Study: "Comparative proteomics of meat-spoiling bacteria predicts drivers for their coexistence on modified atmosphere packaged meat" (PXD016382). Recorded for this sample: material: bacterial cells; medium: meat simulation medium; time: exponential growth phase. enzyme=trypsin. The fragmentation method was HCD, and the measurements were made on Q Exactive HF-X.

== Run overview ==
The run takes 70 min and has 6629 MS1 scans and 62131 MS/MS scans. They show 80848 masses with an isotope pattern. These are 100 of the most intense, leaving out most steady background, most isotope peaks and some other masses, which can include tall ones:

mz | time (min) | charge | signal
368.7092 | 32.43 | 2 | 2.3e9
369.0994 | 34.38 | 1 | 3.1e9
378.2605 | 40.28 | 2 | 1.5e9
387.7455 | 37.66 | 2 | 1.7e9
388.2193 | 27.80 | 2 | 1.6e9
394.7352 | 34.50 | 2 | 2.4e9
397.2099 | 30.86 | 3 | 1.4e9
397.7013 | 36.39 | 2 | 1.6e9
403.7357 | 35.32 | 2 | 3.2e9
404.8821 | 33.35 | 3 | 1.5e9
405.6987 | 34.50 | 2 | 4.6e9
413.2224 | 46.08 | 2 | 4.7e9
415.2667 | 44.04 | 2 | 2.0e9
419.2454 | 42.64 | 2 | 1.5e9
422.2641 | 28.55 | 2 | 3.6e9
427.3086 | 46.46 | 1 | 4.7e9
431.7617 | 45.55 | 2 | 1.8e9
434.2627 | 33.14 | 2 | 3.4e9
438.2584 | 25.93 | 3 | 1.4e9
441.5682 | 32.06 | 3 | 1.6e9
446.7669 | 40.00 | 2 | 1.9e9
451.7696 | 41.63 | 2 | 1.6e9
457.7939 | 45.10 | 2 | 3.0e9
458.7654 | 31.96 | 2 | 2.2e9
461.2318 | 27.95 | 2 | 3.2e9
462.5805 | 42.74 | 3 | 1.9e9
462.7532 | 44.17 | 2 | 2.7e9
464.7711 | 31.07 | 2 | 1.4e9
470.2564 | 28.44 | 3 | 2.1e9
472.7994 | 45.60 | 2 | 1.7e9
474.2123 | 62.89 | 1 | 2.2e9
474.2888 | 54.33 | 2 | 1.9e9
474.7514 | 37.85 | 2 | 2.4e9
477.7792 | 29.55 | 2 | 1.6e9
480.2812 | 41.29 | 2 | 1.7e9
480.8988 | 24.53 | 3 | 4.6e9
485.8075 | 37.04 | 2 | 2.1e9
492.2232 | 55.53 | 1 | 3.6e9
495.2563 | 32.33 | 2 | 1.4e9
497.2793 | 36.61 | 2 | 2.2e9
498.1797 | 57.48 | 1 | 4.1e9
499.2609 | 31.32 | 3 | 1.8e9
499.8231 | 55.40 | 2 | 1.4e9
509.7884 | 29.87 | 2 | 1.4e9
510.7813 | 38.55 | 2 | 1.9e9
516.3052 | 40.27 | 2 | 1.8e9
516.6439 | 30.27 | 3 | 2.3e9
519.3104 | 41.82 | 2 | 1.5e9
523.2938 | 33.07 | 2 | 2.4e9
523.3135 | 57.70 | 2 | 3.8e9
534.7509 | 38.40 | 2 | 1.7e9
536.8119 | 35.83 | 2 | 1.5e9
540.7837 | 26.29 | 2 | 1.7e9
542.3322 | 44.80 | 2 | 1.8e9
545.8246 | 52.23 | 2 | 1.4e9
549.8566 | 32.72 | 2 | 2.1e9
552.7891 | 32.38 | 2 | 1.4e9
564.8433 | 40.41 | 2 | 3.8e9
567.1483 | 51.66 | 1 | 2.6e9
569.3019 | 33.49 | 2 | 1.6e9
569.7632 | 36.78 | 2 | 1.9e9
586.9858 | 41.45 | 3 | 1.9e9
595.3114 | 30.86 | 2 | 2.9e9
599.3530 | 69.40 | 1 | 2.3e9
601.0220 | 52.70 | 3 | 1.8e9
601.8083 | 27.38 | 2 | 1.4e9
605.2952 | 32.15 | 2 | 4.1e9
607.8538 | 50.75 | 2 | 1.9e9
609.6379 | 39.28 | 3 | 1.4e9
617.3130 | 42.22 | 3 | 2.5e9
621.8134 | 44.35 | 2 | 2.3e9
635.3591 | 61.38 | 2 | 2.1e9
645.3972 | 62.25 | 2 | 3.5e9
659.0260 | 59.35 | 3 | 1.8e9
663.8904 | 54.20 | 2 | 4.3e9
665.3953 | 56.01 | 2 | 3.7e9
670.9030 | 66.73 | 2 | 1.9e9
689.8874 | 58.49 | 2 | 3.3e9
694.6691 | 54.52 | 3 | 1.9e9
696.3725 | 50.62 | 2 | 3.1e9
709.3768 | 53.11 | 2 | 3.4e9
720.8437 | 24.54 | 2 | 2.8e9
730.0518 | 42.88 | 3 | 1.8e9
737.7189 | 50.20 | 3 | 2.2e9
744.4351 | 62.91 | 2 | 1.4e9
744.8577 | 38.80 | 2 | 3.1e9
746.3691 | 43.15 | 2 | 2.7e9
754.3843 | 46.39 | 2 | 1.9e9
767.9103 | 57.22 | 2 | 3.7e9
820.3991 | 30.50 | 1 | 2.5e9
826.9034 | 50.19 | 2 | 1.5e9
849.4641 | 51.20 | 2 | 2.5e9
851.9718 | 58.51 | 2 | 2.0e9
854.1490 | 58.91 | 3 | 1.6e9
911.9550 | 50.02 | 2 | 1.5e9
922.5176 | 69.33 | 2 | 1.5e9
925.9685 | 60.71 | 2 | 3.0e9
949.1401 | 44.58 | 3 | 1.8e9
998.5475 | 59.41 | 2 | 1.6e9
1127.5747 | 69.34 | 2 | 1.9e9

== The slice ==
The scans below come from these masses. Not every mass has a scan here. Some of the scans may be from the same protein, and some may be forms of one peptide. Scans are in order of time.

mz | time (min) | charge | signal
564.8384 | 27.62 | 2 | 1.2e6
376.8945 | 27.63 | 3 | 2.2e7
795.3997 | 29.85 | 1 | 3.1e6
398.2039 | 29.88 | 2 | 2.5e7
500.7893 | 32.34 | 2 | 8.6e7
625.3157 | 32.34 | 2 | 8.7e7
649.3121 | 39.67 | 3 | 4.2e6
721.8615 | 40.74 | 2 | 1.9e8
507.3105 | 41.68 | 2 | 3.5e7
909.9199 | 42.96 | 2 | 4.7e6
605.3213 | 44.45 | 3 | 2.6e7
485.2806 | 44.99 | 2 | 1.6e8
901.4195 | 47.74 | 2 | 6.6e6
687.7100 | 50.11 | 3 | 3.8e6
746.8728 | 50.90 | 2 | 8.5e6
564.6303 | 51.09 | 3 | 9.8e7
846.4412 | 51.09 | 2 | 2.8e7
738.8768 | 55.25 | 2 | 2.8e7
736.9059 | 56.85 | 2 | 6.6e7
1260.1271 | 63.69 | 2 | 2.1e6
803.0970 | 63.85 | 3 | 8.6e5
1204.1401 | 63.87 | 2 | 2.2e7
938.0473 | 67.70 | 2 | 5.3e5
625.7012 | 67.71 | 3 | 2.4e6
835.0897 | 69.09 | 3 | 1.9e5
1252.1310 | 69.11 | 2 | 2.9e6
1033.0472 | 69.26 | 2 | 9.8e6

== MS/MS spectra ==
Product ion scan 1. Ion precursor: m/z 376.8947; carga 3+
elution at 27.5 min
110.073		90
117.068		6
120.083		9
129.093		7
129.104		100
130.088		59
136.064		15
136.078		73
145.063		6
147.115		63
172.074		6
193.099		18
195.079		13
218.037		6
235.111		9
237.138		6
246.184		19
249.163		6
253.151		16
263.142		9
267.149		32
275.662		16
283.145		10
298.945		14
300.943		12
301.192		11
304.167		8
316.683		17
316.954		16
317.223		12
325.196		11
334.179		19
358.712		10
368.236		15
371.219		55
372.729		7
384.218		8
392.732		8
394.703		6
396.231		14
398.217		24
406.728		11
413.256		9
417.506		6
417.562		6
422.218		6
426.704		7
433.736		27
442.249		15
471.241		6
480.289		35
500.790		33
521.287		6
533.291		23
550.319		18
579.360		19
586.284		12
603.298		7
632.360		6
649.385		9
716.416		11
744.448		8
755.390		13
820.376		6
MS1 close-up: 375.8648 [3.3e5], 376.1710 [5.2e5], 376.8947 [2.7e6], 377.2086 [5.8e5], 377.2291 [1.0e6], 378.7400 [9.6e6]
Peak identities:
y1 +K	147.115
y2 +V	246.184
y3 +A	317.223
y4 +Y	480.289
y5 +V	579.360
y6 +H	716.416
y6++	358.712
y9++ +GNI	500.790
b4	413.256
b5 +H	550.319
b5++	275.662
b6 +V	649.385
b6++	325.196
b7++ +Y	406.728
b8++ +A	442.249
y1-H2O	129.104
y1-NH3	130.088
b3-NH3	283.145
b4-NH3	396.231
b5-NH3	533.291
b5-NH3++	267.149
b6-NH3	632.360
b6-NH3++	316.683
b7-NH3++	398.217
b8-NH3++	433.736
precursor-NH3+++	371.219
GN internal	172.074
YA internal	235.111
HV internal	237.138
VY internal	263.142
VYA internal	334.179
GNIH internal	422.218
HVYA internal	471.241
immonium H	110.073
immonium Y	136.078
Possible peptides: {"KGNIHVYAVK": "very high"}

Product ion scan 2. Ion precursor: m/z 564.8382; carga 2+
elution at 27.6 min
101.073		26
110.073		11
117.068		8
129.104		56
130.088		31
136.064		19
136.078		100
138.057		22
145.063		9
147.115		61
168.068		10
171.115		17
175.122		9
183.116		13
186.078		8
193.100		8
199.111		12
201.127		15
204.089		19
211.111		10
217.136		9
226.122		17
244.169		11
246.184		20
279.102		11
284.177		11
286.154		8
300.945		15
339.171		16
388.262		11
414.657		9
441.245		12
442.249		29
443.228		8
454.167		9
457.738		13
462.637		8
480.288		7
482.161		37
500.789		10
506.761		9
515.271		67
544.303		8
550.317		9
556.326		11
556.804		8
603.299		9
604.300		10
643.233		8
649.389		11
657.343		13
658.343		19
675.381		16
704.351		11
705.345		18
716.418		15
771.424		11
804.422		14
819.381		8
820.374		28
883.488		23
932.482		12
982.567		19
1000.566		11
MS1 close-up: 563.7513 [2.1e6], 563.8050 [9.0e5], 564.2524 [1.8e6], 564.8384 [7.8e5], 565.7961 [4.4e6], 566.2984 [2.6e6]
Same neutral mass as scan 1, at another charge and at about the same time. Shared peaks include scan 1's b5, b6, b8++, y1, y2, y4, y6 and y9++.
Peak identities:
y1 +K	147.115
y2 +V	246.184
y4 +YA	480.288
y6 +HV	716.418
y9 +GNI	1000.566
y9++	500.789
b5	550.317
b6 +V	649.389
b8 +YA	883.488
b8++	442.249
b9 +V	982.567
y1-H2O	129.104
y1-NH3	130.088
precursor-NH3++	556.326
immonium H	110.073
immonium Y	136.078
Possible peptides: {"KGNIHVYAVK": "very high"}
Looks chimeric with: TPQETADAAVK, charge 2, m/z 565.80; its peaks: b2 199.111, y4 388.262, y7 675.381, y8 804.422, y9 932.482

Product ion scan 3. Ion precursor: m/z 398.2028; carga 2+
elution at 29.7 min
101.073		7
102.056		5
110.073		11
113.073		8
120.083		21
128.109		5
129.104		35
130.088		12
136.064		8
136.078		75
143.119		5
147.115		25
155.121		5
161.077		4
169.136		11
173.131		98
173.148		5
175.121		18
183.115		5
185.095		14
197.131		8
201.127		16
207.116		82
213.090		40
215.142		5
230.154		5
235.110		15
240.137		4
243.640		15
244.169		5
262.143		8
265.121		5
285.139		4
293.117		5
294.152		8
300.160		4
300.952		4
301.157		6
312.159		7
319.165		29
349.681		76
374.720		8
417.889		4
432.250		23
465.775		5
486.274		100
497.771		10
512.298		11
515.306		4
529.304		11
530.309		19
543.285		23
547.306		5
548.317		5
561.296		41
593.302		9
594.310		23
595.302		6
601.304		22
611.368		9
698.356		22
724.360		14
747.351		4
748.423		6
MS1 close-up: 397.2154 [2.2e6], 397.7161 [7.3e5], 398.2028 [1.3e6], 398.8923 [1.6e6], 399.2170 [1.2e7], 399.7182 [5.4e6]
Peak identities:
y1 +K	147.115
y2 +D	262.143
y3 +G	319.165
y4 +I	432.250
y5 +E	561.296
y6 +Y	724.360
b2 +AY	235.110
y1-H2O	129.104
y1-NH3	130.088
y3-H2O	301.157
y5-H2O	543.285
a2	207.116
EIG internal	300.160
immonium E	102.056
immonium Y	136.078
Possible peptides: {"AYEIGDK": "very high"}

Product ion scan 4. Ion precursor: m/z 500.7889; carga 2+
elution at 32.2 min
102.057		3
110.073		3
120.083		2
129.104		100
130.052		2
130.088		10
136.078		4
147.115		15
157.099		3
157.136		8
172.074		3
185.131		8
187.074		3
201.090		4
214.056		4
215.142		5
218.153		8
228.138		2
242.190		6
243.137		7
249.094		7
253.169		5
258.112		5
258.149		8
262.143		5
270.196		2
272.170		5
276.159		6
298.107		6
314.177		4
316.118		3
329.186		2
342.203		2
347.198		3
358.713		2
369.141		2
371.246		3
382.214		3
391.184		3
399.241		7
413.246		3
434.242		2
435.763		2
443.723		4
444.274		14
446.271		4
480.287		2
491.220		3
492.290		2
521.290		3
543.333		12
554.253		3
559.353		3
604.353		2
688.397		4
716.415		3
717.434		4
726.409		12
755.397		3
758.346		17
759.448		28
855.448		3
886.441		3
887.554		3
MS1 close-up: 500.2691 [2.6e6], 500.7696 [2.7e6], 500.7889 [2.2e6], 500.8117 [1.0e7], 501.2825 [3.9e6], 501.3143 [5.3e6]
Compared with scan 2, this peptide measures about 128.10 Da lighter. The peaks in common include that scan's y1, y4 and y6. Moved by the same mass: scan 2's b6 to 521.290 (b5 here), b8 to 755.397 (b7 here).
Peak identities:
y1 +K	147.115
y4 +YAV	480.287
y6 +HV	716.415
y6++	358.713
b2 +GN	172.074
b5 +IHV	521.290
b7 +YA	755.397
y1-H2O	129.104
y1-NH3	130.088
immonium H	110.073
immonium Y	136.078
Possible peptides: {"GNIHVYAVK": "high"}
Looks chimeric with: IKAELVEAK, charge 2, m/z 500.81; its peaks: y2 218.153, b2 242.190, y3 347.198, y4 446.271, y5 559.353, y6 688.397

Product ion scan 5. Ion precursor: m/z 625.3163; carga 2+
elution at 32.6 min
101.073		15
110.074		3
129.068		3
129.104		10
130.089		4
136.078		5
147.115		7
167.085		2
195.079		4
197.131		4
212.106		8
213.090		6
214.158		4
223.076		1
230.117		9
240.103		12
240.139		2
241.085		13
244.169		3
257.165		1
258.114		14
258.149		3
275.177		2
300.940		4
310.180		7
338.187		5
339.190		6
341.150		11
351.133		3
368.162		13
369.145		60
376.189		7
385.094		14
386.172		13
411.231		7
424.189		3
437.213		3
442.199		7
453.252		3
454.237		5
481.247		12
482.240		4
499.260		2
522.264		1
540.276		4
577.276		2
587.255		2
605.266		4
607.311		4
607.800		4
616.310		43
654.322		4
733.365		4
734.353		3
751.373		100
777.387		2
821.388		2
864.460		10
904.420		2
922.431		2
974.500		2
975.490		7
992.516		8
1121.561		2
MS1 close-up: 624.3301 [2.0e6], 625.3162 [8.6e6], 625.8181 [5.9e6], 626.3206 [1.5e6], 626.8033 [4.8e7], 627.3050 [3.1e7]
Peak identities:
y1 +K	147.115
y2 +Y	310.180
y3 +T	411.231
y4 +E	540.276
y5 +N	654.322
y6 +P	751.373
y6++	376.189
y7 +I	864.460
y8 +Q	992.516
y9 +E	1121.561
b2 +QE	258.114
b3 +Q	386.172
b4 +I	499.260
y1-H2O	129.104
y1-NH3	130.089
y4-H2O	522.264
y6-H2O	733.365
y6-NH3	734.353
y8-H2O	974.500
y8-NH3	975.490
b2-H2O	240.103
b2-NH3	241.085
b3-H2O	368.162
b3-NH3	369.145
b4-H2O	481.247
b7-H2O	821.388
b8-H2O	922.431
a1	101.073
a2	230.117
precursor-H2O++	616.310
PN internal	212.106
PNE internal	341.150
PNET internal	442.199
QIPN internal	453.252
IPNE internal	454.237
PNETY internal	605.266
immonium Y	136.078
Possible peptides: {"QEQIPNETYK": "very high"}

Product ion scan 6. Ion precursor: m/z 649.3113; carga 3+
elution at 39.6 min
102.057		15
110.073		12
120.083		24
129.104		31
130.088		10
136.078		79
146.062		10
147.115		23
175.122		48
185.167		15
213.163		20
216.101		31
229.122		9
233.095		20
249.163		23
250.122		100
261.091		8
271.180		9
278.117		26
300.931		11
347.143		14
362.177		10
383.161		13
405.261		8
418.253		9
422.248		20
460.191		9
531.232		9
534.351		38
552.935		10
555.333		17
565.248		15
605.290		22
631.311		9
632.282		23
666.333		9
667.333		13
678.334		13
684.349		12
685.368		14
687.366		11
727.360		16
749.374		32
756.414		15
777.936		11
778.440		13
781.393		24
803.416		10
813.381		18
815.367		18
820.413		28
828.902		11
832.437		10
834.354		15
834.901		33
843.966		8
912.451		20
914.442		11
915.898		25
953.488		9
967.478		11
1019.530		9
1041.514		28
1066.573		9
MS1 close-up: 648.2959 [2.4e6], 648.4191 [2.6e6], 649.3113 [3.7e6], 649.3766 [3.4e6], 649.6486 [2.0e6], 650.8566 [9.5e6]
Peak identities:
y1 +K	147.115
y3 +M[+15.9949]K	422.248
y5 +FD	684.349
y6 +E	813.381
y7 +V	912.451
y8 +E	1041.514
y12++	727.360
y14++ +SQ	834.901
b2 +NY	278.117
y1-H2O	129.104
y1-NH3	130.088
y5-H2O	666.333
b2-NH3	261.091
b3-H2O	347.143
a2	250.122
immonium E	102.057
immonium F	120.083
immonium Y	136.078
Possible peptides: {"NYSQAQNVEVEFDM[+15.9949]KK": "high"}

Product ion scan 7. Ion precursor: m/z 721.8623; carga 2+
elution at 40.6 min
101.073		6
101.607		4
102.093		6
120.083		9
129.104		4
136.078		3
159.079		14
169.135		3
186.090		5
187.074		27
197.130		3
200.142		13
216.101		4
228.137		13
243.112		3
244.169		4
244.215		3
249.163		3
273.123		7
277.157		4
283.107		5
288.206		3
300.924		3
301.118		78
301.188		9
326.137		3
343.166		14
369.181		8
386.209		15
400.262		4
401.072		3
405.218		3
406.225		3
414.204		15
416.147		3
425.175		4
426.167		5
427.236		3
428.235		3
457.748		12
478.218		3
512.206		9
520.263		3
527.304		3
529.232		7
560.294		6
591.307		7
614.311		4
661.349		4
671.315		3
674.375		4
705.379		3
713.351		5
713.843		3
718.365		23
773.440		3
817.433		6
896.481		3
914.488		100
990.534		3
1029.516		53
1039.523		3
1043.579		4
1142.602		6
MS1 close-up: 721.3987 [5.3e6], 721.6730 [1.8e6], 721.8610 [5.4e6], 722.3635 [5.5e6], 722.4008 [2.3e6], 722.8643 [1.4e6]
Peak identities:
y2 +PK	244.169
y3 +G	301.188
y4 +V	400.262
y5 +C[+57.0215]	560.294
y6 +T	661.349
y7 +G	718.365
y8 +V	817.433
y9 +P	914.488
y9++	457.748
y10 +D	1029.516
y11 +I	1142.602
b2 +DA	187.074
b3 +N	301.118
b4 +I	414.204
b5 +D	529.232
y1-H2O	129.104
y9-H2O	896.481
b3-H2O	283.107
b5-NH3	512.206
a2	159.079
a3	273.123
a4	386.209
precursor-NH3++	713.351
PV-CO internal	169.135
AN internal	186.090
PV internal	197.130
NI-CO internal	200.142
NI internal	228.137
NID internal	343.166
DPVG internal	369.181
Possible peptides: {"DANIDPVGTC[+57.0215]VGPK": "very high"}

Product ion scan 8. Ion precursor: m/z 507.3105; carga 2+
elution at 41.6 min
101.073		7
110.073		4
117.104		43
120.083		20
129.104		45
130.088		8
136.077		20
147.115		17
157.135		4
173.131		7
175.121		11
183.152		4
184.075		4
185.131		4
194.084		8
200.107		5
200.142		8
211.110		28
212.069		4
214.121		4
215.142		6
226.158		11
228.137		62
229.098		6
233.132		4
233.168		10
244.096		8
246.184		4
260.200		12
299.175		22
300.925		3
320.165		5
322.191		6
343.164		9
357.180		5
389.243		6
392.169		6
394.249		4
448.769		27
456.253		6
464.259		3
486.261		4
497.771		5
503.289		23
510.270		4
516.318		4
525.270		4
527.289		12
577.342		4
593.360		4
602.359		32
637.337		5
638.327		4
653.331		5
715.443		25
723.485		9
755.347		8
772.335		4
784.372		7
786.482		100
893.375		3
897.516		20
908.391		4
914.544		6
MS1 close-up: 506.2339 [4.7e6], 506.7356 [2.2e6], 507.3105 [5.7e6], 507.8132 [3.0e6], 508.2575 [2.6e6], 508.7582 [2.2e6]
Peak identities:
y1 +K	147.115
y2 +L	260.200
y3 +E	389.243
y4 +N	503.289
y5 +V	602.359
y6 +I	715.443
y7 +A	786.482
y8 +Q	914.544
b2 +VQ	228.137
b3 +A	299.175
y1-H2O	129.104
y1-NH3	130.088
y4-NH3	486.261
y8-NH3	897.516
y8-H2O++	448.769
b2-NH3	211.110
b4-H2O	394.249
a2	200.142
AI-CO internal	157.135
AI internal	185.131
QA internal	200.107
VN internal	214.121
NE internal	244.096
VNE internal	343.164
NEL internal	357.180
IVNE internal	456.253
immonium Q	101.073
Possible peptides: {"VQAIVNELK": "very high"}

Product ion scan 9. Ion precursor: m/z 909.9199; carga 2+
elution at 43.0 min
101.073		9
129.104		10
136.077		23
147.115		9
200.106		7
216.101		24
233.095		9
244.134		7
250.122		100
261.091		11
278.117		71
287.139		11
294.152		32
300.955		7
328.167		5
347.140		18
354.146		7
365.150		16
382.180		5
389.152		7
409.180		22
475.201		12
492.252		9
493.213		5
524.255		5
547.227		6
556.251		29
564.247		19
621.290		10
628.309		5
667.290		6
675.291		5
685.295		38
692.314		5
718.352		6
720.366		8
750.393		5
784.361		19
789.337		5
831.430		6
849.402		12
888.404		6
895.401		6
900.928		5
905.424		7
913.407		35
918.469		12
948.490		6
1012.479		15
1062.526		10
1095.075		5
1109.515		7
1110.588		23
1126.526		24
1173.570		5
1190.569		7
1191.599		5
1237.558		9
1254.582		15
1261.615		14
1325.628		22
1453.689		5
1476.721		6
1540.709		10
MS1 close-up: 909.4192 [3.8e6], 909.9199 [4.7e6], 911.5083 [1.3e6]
Peak identities:
y1 +K	147.115
y2 +M[+15.9949]	294.152
y3 +D	409.180
y4 +F	556.251
y5 +E	685.295
y6 +V	784.361
y7 +E	913.407
y8 +V	1012.479
y9 +N	1126.526
y10 +Q	1254.582
y11 +A	1325.628
y12 +Q	1453.689
y13 +S	1540.709
b2 +NY	278.117
b3 +S	365.150
b4 +Q	493.213
b5 +A	564.247
b6 +Q	692.314
b8 +NV	905.424
y1-H2O	129.104
y4-CH4SO	492.252
y5-H2O	667.290
y6-CH4SO	720.366
y7-H2O	895.401
y9-CH4SO	1062.526
y10-NH3	1237.558
y11-CH4SO	1261.615
y13-CH4SO	1476.721
b2-NH3	261.091
b3-H2O	347.140
b4-H2O	475.201
b5-NH3	547.227
b8-NH3	888.404
a2	250.122
QA internal	200.106
SQ internal	216.101
SQA internal	287.139
QAQ internal	328.167
immonium Q	101.073
immonium Y	136.077
Possible peptides: {"NYSQAQNVEVEFDM[+15.9949]K via the M+1 peak": "very high"}

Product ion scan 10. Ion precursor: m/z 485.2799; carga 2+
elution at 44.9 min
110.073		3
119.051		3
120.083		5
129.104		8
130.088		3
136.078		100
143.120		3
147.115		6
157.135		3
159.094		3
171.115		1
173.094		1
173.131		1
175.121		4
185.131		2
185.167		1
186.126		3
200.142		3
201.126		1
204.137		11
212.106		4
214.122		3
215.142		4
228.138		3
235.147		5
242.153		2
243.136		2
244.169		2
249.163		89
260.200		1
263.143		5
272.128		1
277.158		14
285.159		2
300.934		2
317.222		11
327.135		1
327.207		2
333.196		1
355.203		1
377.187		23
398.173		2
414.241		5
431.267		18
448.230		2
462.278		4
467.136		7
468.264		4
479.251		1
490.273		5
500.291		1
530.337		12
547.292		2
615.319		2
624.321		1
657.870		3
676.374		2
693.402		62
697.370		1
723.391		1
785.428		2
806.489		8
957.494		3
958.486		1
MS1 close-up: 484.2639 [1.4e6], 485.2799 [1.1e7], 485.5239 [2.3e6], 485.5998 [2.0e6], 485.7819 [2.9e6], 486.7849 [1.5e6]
Peak identities:
y1 +K	147.115
y2 +G	204.137
y3 +L	317.222
y4 +N	431.267
y5 +V	530.337
y6 +Y	693.402
y7 +I	806.489
b2 +YI	277.158
y1-H2O	129.104
y1-NH3	130.088
y2-H2O	186.126
y4-NH3	414.241
y6-NH3	676.374
a2	249.163
LG-CO internal	143.120
LG internal	171.115
NL-CO internal	200.142
VN internal	214.122
NL internal	228.138
YV-CO internal	235.147
YV internal	263.143
NLG internal	285.159
VNL internal	327.207
YVN internal	377.187
IYVN internal	490.273
immonium Y	136.078
Possible peptides: {"YIYVNLGK": "very high"}

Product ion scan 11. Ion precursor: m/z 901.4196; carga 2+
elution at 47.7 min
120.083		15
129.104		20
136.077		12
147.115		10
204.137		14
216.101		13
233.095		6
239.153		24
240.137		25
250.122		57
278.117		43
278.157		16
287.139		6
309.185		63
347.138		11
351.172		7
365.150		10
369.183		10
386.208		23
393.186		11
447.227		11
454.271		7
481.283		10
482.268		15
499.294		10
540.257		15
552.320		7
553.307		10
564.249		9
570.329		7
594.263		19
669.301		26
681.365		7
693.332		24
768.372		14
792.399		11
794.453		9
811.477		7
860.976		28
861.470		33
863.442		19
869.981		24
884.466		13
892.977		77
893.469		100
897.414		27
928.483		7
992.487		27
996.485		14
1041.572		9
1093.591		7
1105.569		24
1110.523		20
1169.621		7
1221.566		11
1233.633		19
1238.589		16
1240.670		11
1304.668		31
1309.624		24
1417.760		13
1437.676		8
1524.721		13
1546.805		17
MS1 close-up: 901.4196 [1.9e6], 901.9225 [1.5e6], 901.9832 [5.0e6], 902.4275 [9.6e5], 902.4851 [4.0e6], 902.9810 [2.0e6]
Compared with scan 6, this peptide measures about 144.09 Da lighter. Shared peaks include scan 6's b2 and y1. Shifted by that mass: that scan's y3 to 278.157 (y2 here), y5 to 540.257 (y4 here), y6 to 669.301 (y5 here), y7 to 768.372 (y6 here), y8 to 897.414 (y7 here).
Peak identities:
y1 +K	147.115
y2 +M	278.157
y3 +D	393.186
y4 +F	540.257
y5 +E	669.301
y6 +V	768.372
y7 +E	897.414
y8 +V	996.485
y9 +N	1110.523
y10 +Q	1238.589
y11 +A	1309.624
y12 +Q	1437.676
y13 +S	1524.721
b2 +NY	278.117
b3 +S	365.150
b5 +QA	564.249
y1-H2O	129.104
y10-NH3	1221.566
b3-H2O	347.138
a2	250.122
SQA internal	287.139
immonium F	120.083
immonium Y	136.077
Possible peptides: {"NYSQAQNVEVEFDMK": "very high"}
Looks chimeric with: QKEIAQLEAVVM[+15.9949]NEGK, charge 2, m/z 901.98; its peaks: y2 204.137, b3 386.208, y4 447.227, b4 499.294, b5 570.329, y5 594.263, y6 693.332, y7 792.399, b7 811.477, y8 863.442, y9 992.487, y10 1105.569, y11 1233.633, y12 1304.668, y13 1417.760, y14 1546.805

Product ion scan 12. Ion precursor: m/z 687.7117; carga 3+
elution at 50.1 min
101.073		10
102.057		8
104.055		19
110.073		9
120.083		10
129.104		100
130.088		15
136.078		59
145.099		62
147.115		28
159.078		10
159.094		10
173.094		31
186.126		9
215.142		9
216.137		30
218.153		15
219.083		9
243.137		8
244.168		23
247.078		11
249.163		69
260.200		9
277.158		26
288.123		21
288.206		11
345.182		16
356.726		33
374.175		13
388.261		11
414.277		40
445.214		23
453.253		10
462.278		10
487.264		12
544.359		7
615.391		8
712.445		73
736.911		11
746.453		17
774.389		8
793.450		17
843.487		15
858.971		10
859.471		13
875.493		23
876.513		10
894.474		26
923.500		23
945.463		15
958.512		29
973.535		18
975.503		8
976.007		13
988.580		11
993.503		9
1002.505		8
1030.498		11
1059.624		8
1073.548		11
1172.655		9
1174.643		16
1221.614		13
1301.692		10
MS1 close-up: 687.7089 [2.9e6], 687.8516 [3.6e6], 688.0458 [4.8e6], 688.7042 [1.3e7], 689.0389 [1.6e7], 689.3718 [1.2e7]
Peak identities:
y1 +K	147.115
y2 +A	218.153
y4 +GI	388.261
y7 +TEK	746.453
y8 +E	875.493
y9 +L	988.580
y10 +A	1059.624
y11 +D	1174.643
y14++ +NAL	736.911
y15++ +L	793.450
y16++ +M	858.971
y17++ +E	923.500
b2 +SK	216.137
b3 +E	345.182
b3++	173.094
b7	774.389
b9 +LD	1002.505
b10 +A	1073.548
y1-H2O	129.104
y1-NH3	130.088
immonium E	102.057
immonium M	104.055
y16++ isotope	859.471
Possible peptides: {"SKEMLNALDALETEKGIAK": "very high"}

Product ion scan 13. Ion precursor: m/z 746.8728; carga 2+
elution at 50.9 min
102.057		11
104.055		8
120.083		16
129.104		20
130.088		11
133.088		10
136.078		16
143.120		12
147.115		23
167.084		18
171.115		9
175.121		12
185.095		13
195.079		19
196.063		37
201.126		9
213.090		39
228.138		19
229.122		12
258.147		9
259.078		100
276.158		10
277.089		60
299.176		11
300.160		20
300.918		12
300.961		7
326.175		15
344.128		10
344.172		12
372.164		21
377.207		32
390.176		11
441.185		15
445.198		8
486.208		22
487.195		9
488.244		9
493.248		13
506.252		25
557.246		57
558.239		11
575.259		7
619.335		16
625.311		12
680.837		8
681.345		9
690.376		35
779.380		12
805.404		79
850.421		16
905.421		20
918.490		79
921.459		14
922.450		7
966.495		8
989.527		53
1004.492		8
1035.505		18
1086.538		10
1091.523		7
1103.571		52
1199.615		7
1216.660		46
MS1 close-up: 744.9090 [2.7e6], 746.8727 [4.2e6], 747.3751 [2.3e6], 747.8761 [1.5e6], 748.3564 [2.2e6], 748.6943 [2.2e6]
Peak identities:
y1 +K	147.115
y2 +E	276.158
y3 +T	377.207
y4 +E	506.252
y5 +L	619.335
y6 +A	690.376
y7 +D	805.404
y8 +L	918.490
y9 +A	989.527
y10 +N	1103.571
y11 +L	1216.660
b2 +EM[+15.9949]	277.089
b3 +L	390.176
b5 +NA	575.259
y1-H2O	129.104
y1-NH3	130.088
y2-H2O	258.147
y4-H2O	488.244
y10-NH3	1086.538
b2-CH4SO	213.090
b2-H2O	259.078
b3-CH4SO	326.175
b3-H2O	372.164
b4-H2O	486.208
b4-NH3	487.195
b5-H2O	557.246
a1	102.057
LD-CO internal	201.126
LN internal	228.138
LD internal	229.122
LNA internal	299.176
ALD internal	300.160
immonium M	104.055
Possible peptides: {"EM[+15.9949]LNALDALETEK": "very high"}
Looks chimeric with: MPDLNAASVESAMR, charge 2, m/z 746.36; its peaks: y1 175.121, y7 779.380, y8 850.421, y9 921.459, y10 1035.505

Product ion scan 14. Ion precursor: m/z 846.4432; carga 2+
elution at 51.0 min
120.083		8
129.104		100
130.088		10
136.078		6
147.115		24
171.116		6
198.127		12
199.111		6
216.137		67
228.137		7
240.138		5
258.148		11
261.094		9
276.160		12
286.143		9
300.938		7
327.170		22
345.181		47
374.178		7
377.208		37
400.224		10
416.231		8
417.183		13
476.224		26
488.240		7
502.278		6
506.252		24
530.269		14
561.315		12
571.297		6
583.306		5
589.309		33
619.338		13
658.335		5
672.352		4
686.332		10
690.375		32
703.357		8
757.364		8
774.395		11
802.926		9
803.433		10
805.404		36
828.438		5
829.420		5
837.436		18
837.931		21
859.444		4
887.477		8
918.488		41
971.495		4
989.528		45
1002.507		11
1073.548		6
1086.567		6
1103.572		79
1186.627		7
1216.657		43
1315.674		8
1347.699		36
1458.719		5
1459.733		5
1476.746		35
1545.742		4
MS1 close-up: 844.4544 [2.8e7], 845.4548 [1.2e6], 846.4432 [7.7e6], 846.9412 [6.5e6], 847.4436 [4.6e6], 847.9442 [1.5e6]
Relative to scan 12, the neutral mass is about 369.24 Da lighter. Recurring here: that scan's b2, b3, b7, b9, b10 and y1. Moved by the same mass: scan 12's y7 to 377.208 (y3 here), y8 to 506.252 (y4 here), y9 to 619.338 (y5 here), y10 to 690.375 (y6 here), y11 to 805.404 (y7 here).
Peak identities:
y1 +K	147.115
y2 +E	276.160
y3 +T	377.208
y4 +E	506.252
y5 +L	619.338
y6 +A	690.375
y7 +D	805.404
y8 +L	918.488
y9 +A	989.528
y10 +N	1103.572
y11 +L	1216.657
y12 +M	1347.699
y13 +E	1476.746
y14++ +K	802.926
b2 +SK	216.137
b3 +E	345.181
b4 +M	476.224
b5 +L	589.309
b6 +N	703.357
b7 +A	774.395
b8 +L	887.477
b9 +D	1002.507
b10 +A	1073.548
b11 +L	1186.627
b12 +E	1315.674
b12++	658.335
y1-H2O	129.104
y1-NH3	130.088
y2-H2O	258.148
y4-H2O	488.240
b2-H2O	198.127
b2-NH3	199.111
b3-H2O	327.170
b5-H2O	571.297
b6-NH3	686.332
b7-NH3	757.364
a5	561.315
precursor-H2O++	837.436
precursor-NH3++	837.931
LN internal	228.137
EM internal	261.094
EML internal	374.178
KEML internal	502.278
y14++ isotope	803.433
Possible peptides: {"SKEMLNALDALETEK": "very high"}

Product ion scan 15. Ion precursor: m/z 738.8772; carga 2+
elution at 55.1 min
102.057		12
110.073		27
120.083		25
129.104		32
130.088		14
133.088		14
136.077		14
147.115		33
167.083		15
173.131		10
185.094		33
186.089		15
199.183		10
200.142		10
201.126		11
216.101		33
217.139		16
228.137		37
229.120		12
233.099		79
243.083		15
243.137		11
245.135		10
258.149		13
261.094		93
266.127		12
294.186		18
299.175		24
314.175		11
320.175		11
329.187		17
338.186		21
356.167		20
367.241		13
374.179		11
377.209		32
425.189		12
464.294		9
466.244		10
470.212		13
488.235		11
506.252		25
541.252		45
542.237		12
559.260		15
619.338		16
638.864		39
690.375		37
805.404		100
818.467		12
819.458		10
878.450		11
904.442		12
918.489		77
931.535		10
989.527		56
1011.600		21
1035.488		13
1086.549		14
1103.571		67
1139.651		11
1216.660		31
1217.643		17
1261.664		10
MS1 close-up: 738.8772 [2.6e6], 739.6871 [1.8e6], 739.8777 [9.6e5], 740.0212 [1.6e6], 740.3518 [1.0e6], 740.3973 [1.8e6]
Relative to scan 13, this peptide measures about 15.99 Da lighter. The peaks in common include that scan's y4, y5, y6, y7, y8, y9, y10 and y11. Shifted by that mass: scan 13's b2 to 261.094, b3 to 374.179, b5 to 559.260.
Peak identities:
y1 +K	147.115
y3 +TE	377.209
y4 +E	506.252
y5 +L	619.338
y6 +A	690.375
y7 +D	805.404
y8 +L	918.489
y9 +A	989.527
y10 +N	1103.571
y11 +L	1216.660
b2 +EM	261.094
b3 +L	374.179
b5 +NA	559.260
y1-H2O	129.104
y1-NH3	130.088
y2-H2O	258.149
y10-NH3	1086.549
b2-H2O	243.083
b3-H2O	356.167
b4-H2O	470.212
b5-H2O	541.252
b5-NH3	542.237
a1	102.057
a2	233.099
NA internal	186.089
LN-CO internal	200.142
LD-CO internal	201.126
ML-CO internal	217.139
LN internal	228.137
LD internal	229.120
LE internal	243.137
ML internal	245.135
LNA internal	299.175
ALE internal	314.175
Possible peptides: {"EMLNALDALETEK": "very high"}

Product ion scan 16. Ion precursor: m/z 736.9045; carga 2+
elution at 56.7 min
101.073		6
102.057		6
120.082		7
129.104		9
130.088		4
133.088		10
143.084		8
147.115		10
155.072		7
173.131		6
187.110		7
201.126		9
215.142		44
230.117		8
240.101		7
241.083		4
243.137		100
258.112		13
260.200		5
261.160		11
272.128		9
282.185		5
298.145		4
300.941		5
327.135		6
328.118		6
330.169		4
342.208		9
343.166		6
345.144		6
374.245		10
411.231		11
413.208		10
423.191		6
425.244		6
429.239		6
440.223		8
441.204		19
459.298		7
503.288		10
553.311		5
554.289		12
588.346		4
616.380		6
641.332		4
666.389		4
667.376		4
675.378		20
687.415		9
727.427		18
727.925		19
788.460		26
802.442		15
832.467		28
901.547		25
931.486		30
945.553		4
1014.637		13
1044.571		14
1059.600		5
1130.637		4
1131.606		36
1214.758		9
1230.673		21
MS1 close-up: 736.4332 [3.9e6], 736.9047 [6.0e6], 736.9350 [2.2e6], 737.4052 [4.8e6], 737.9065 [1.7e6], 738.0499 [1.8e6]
Peak identities:
y1 +K	147.115
y2 +N	261.160
y3 +L	374.245
y4 +E	503.288
y5 +L	616.380
y6 +A	687.415
y7 +D	802.442
y8 +E	931.486
y9 +I	1044.571
y10 +S	1131.606
y11 +V	1230.673
b2 +LE	243.137
b3 +V	342.208
b4 +S	429.239
y1-H2O	129.104
y1-NH3	130.088
b4-H2O	411.231
a2	215.142
SI-CO internal	173.131
VS internal	187.110
SI internal	201.126
SIE internal	330.169
immonium E	102.057
Possible peptides: {"LEVSIEDALELNK": "very high"}
Looks chimeric with: QESLLLLSEAQLK, charge 2, m/z 736.43; its peaks: b2 258.112, y2 260.200, b3 345.144, y4 459.298, y5 588.346, y6 675.378, y7 788.460, y8 901.547, y9 1014.637, y11 1214.758

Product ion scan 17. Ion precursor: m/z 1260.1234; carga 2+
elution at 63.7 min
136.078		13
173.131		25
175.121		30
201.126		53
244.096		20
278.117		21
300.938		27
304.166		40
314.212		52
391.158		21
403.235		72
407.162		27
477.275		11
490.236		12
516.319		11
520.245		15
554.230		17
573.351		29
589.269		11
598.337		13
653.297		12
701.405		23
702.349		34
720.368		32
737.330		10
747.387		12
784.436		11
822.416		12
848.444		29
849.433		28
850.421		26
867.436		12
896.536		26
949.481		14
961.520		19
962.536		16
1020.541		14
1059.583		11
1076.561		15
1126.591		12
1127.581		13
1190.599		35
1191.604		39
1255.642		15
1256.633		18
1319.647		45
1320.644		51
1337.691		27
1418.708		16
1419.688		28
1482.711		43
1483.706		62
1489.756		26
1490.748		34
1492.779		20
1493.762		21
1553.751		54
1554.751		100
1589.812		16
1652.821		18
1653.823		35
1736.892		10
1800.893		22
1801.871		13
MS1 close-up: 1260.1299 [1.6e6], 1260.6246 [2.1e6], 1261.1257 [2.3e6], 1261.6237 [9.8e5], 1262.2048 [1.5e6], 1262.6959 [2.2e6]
Peak identities:
y1 +R	175.121
y2 +E	304.166
y3 +V	403.235
y4 +I	516.319
y5 +G	573.351
y6 +Q	701.405
y7 +M[+15.9949]	848.444
y8 +I	961.520
y9 +D	1076.561
y10 +N	1190.599
y11 +E	1319.647
y12 +Y	1482.711
y13 +A	1553.751
y14 +V	1652.821
b2 +SI	201.126
b3 +I	314.212
b4 +Y	477.275
b6 +NE	720.368
b7 +F	867.436
y11-CH4SO	1255.642
y12-CH4SO	1418.708
y13-CH4SO	1489.756
b6-H2O	702.349
b7-H2O	849.433
b8-NH3	949.481
a2	173.131
NE internal	244.096
YN internal	278.117
YNE internal	407.162
NEFV internal	490.236
IYNE internal	520.245
YNEF internal	554.230
immonium Y	136.078
y10 isotope	1191.604
y11 isotope	1320.644
y12 isotope	1483.706
y13-CH4SO isotope	1490.748
y13 isotope	1554.751
y14 isotope	1653.823
Possible peptides: {"SIIYNEFVAYENDIM[+15.9949]QGIVER": "very high"}

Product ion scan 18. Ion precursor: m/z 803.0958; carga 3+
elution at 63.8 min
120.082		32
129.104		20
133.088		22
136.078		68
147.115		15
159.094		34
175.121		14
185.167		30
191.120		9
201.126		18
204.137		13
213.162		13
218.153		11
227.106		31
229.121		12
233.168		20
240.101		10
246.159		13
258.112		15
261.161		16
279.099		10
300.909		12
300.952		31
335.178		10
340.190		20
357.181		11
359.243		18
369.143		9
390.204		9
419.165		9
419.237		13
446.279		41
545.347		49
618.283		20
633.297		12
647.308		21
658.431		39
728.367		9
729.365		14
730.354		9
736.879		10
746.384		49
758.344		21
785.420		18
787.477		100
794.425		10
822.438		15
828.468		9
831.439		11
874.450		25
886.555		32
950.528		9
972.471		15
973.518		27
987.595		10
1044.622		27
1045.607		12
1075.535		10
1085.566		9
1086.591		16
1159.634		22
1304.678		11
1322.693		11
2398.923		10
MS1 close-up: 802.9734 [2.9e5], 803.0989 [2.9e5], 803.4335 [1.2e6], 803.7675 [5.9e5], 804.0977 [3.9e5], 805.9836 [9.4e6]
Peak identities:
y1 +R	175.121
y2 +A	246.159
y3 +I	359.243
y4 +S	446.279
y5 +V	545.347
y6 +I	658.431
y7 +E	787.477
y8 +V	886.555
y9 +T	987.595
y10 +G	1044.622
y11 +D	1159.634
y12 +Y	1322.693
y15++ +PEI	831.439
b2 +LF	261.161
b3 +E	390.204
b5 +QE	647.308
b6 +V	746.384
b8 +PE	972.471
b9 +I	1085.566
y12-H2O	1304.678
y15-H2O++	822.438
b6-H2O	728.367
b6-NH3	729.365
a2	233.168
IV-CO internal	185.167
TV internal	201.126
IV internal	213.162
PE internal	227.106
EV internal	229.121
EQ-H2O internal	240.101
EQ internal	258.112
YD internal	279.099
PEI internal	340.190
QEV internal	357.181
PEIYD internal	618.283
immonium F	120.082
immonium Y	136.078
Possible peptides: {"LFEQEVPEIYDGTVEIVSIAR": "very high"}

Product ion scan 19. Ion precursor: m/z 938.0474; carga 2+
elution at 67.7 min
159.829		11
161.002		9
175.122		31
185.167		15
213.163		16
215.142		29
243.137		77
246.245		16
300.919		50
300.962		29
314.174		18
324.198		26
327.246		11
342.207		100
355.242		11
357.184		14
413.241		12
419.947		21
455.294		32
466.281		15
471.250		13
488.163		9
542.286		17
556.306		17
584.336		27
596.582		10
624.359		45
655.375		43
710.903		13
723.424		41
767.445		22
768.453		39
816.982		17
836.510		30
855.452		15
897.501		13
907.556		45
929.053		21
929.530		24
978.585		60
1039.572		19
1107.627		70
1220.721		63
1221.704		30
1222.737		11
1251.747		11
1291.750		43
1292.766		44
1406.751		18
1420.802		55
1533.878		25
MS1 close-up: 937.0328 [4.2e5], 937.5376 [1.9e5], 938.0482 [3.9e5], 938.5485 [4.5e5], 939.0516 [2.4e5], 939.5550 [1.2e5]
Peak identities:
y1 +R	175.122
y3 +YK	466.281
y5 +SA	624.359
y6 +V	723.424
y7 +L	836.510
y8 +A	907.556
y9 +A	978.585
y10 +E	1107.627
y11 +L	1220.721
y12 +A	1291.750
y13 +E	1420.802
y13++	710.903
y14 +I	1533.878
y14++	767.445
y15++ +V	816.982
b2 +EI	243.137
b3 +V	342.207
b4 +I	455.294
b5 +E	584.336
b6 +A	655.375
b7 +L	768.453
b8 +E	897.501
b10 +AA	1039.572
b12 +LV	1251.747
b3-H2O	324.198
a2	215.142
precursor-H2O++	929.053
precursor-NH3++	929.530
IV-CO internal	185.167
IV internal	213.163
IEA internal	314.174
VIEA internal	413.241
Possible peptides: {"EIVIEALEAALVSAYKR": "very high"}

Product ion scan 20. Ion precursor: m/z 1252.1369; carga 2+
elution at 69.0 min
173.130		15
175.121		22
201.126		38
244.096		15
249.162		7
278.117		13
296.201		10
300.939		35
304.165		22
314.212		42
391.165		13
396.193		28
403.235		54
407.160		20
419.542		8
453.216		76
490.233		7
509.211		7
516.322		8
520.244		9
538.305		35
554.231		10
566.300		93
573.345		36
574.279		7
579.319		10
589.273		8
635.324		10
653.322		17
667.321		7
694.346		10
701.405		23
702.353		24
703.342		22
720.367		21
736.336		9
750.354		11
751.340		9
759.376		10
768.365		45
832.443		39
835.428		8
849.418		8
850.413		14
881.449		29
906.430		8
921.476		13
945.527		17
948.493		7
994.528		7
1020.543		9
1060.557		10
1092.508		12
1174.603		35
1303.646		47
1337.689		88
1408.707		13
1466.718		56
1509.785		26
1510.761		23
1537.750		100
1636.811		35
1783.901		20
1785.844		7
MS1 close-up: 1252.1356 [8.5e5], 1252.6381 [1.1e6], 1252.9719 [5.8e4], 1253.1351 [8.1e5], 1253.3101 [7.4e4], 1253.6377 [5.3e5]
Compared with scan 17, the neutral mass is about 15.97 Da lighter. Shared peaks include scan 17's b3, b6, y1, y2, y3, y4, y5 and y6. Moved by the same mass: scan 17's y8 to 945.527, y10 to 1174.603, y11 to 1303.646, y12 to 1466.718, y13 to 1537.750.
Peak identities:
y1 +R	175.121
y2 +E	304.165
y3 +V	403.235
y4 +I	516.322
y5 +G	573.345
y6 +Q	701.405
y7 +M	832.443
y8 +I	945.527
y9 +D	1060.557
y10 +N	1174.603
y11 +E	1303.646
y12 +Y	1466.718
y13 +A	1537.750
y14 +V	1636.811
y15 +F	1783.901
b2 +SI	201.126
b3 +I	314.212
b6 +YNE	720.367
b3-H2O	296.201
b6-H2O	702.353
b6-NH3	703.342
b7-H2O	849.418
b7-NH3	850.413
b8-H2O	948.493
b15-NH3	1785.844
a2	173.130
NE internal	244.096
YN internal	278.117
NEF internal	391.165
YNE internal	407.160
NEFV internal	490.233
IYNE internal	520.244
YNEF internal	554.231
Possible peptides: {"SIIYNEFVAYENDIMQGIVER": "high"}

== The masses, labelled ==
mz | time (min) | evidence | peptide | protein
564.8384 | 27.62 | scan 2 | KGNIHVYAVK | nusA
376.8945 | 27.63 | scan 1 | KGNIHVYAVK | nusA
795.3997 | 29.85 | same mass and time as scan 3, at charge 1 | AYEIGDK | nusA
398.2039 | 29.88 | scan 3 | AYEIGDK | nusA
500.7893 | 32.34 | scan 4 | GNIHVYAVK | nusA
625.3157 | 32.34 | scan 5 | QEQIPNETYK | nusA
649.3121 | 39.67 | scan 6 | NYSQAQNVEVEFDM[+15.9949]KK | nusA
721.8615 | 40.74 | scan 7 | DANIDPVGTC[+57.0215]VGPK | nusA
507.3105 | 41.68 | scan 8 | VQAIVNELK | nusA
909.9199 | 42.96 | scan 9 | NYSQAQNVEVEFDM[+15.9949]K via the M+1 peak | nusA
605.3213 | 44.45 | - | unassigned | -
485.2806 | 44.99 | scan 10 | YIYVNLGK | nusA
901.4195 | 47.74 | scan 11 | NYSQAQNVEVEFDMK | nusA
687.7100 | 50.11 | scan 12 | SKEMLNALDALETEKGIAK | nusA
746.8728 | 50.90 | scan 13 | EM[+15.9949]LNALDALETEK | nusA
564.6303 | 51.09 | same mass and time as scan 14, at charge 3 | SKEMLNALDALETEK | nusA
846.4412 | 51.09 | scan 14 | SKEMLNALDALETEK | nusA
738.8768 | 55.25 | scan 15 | EMLNALDALETEK | nusA
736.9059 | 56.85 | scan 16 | LEVSIEDALELNK | nusA
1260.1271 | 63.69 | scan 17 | SIIYNEFVAYENDIM[+15.9949]QGIVER | nusA
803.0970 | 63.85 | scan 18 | LFEQEVPEIYDGTVEIVSIAR | nusA
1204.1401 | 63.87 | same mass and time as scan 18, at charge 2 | LFEQEVPEIYDGTVEIVSIAR | nusA
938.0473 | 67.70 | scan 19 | EIVIEALEAALVSAYKR | nusA
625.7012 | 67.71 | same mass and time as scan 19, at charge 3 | EIVIEALEAALVSAYKR | nusA
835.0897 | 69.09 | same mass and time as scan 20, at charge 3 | SIIYNEFVAYENDIMQGIVER | nusA
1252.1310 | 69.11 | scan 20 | SIIYNEFVAYENDIMQGIVER | nusA
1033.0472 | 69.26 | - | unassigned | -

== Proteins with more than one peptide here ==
- Scans 1, 2, 3, 4, 5, 6, 7, 8, 9, 10, 11, 12, 13, 14, 15, 16, 17, 18, 19 and 20: 16 peptides of Transcription termination/antitermination protein NusA (nusA, A0AAW9JU36). These scans cover residues 2-62, 73-92, 124-144, 149-156, 164-173, 207-227, 241-254 and 258-266 of its 425 residues.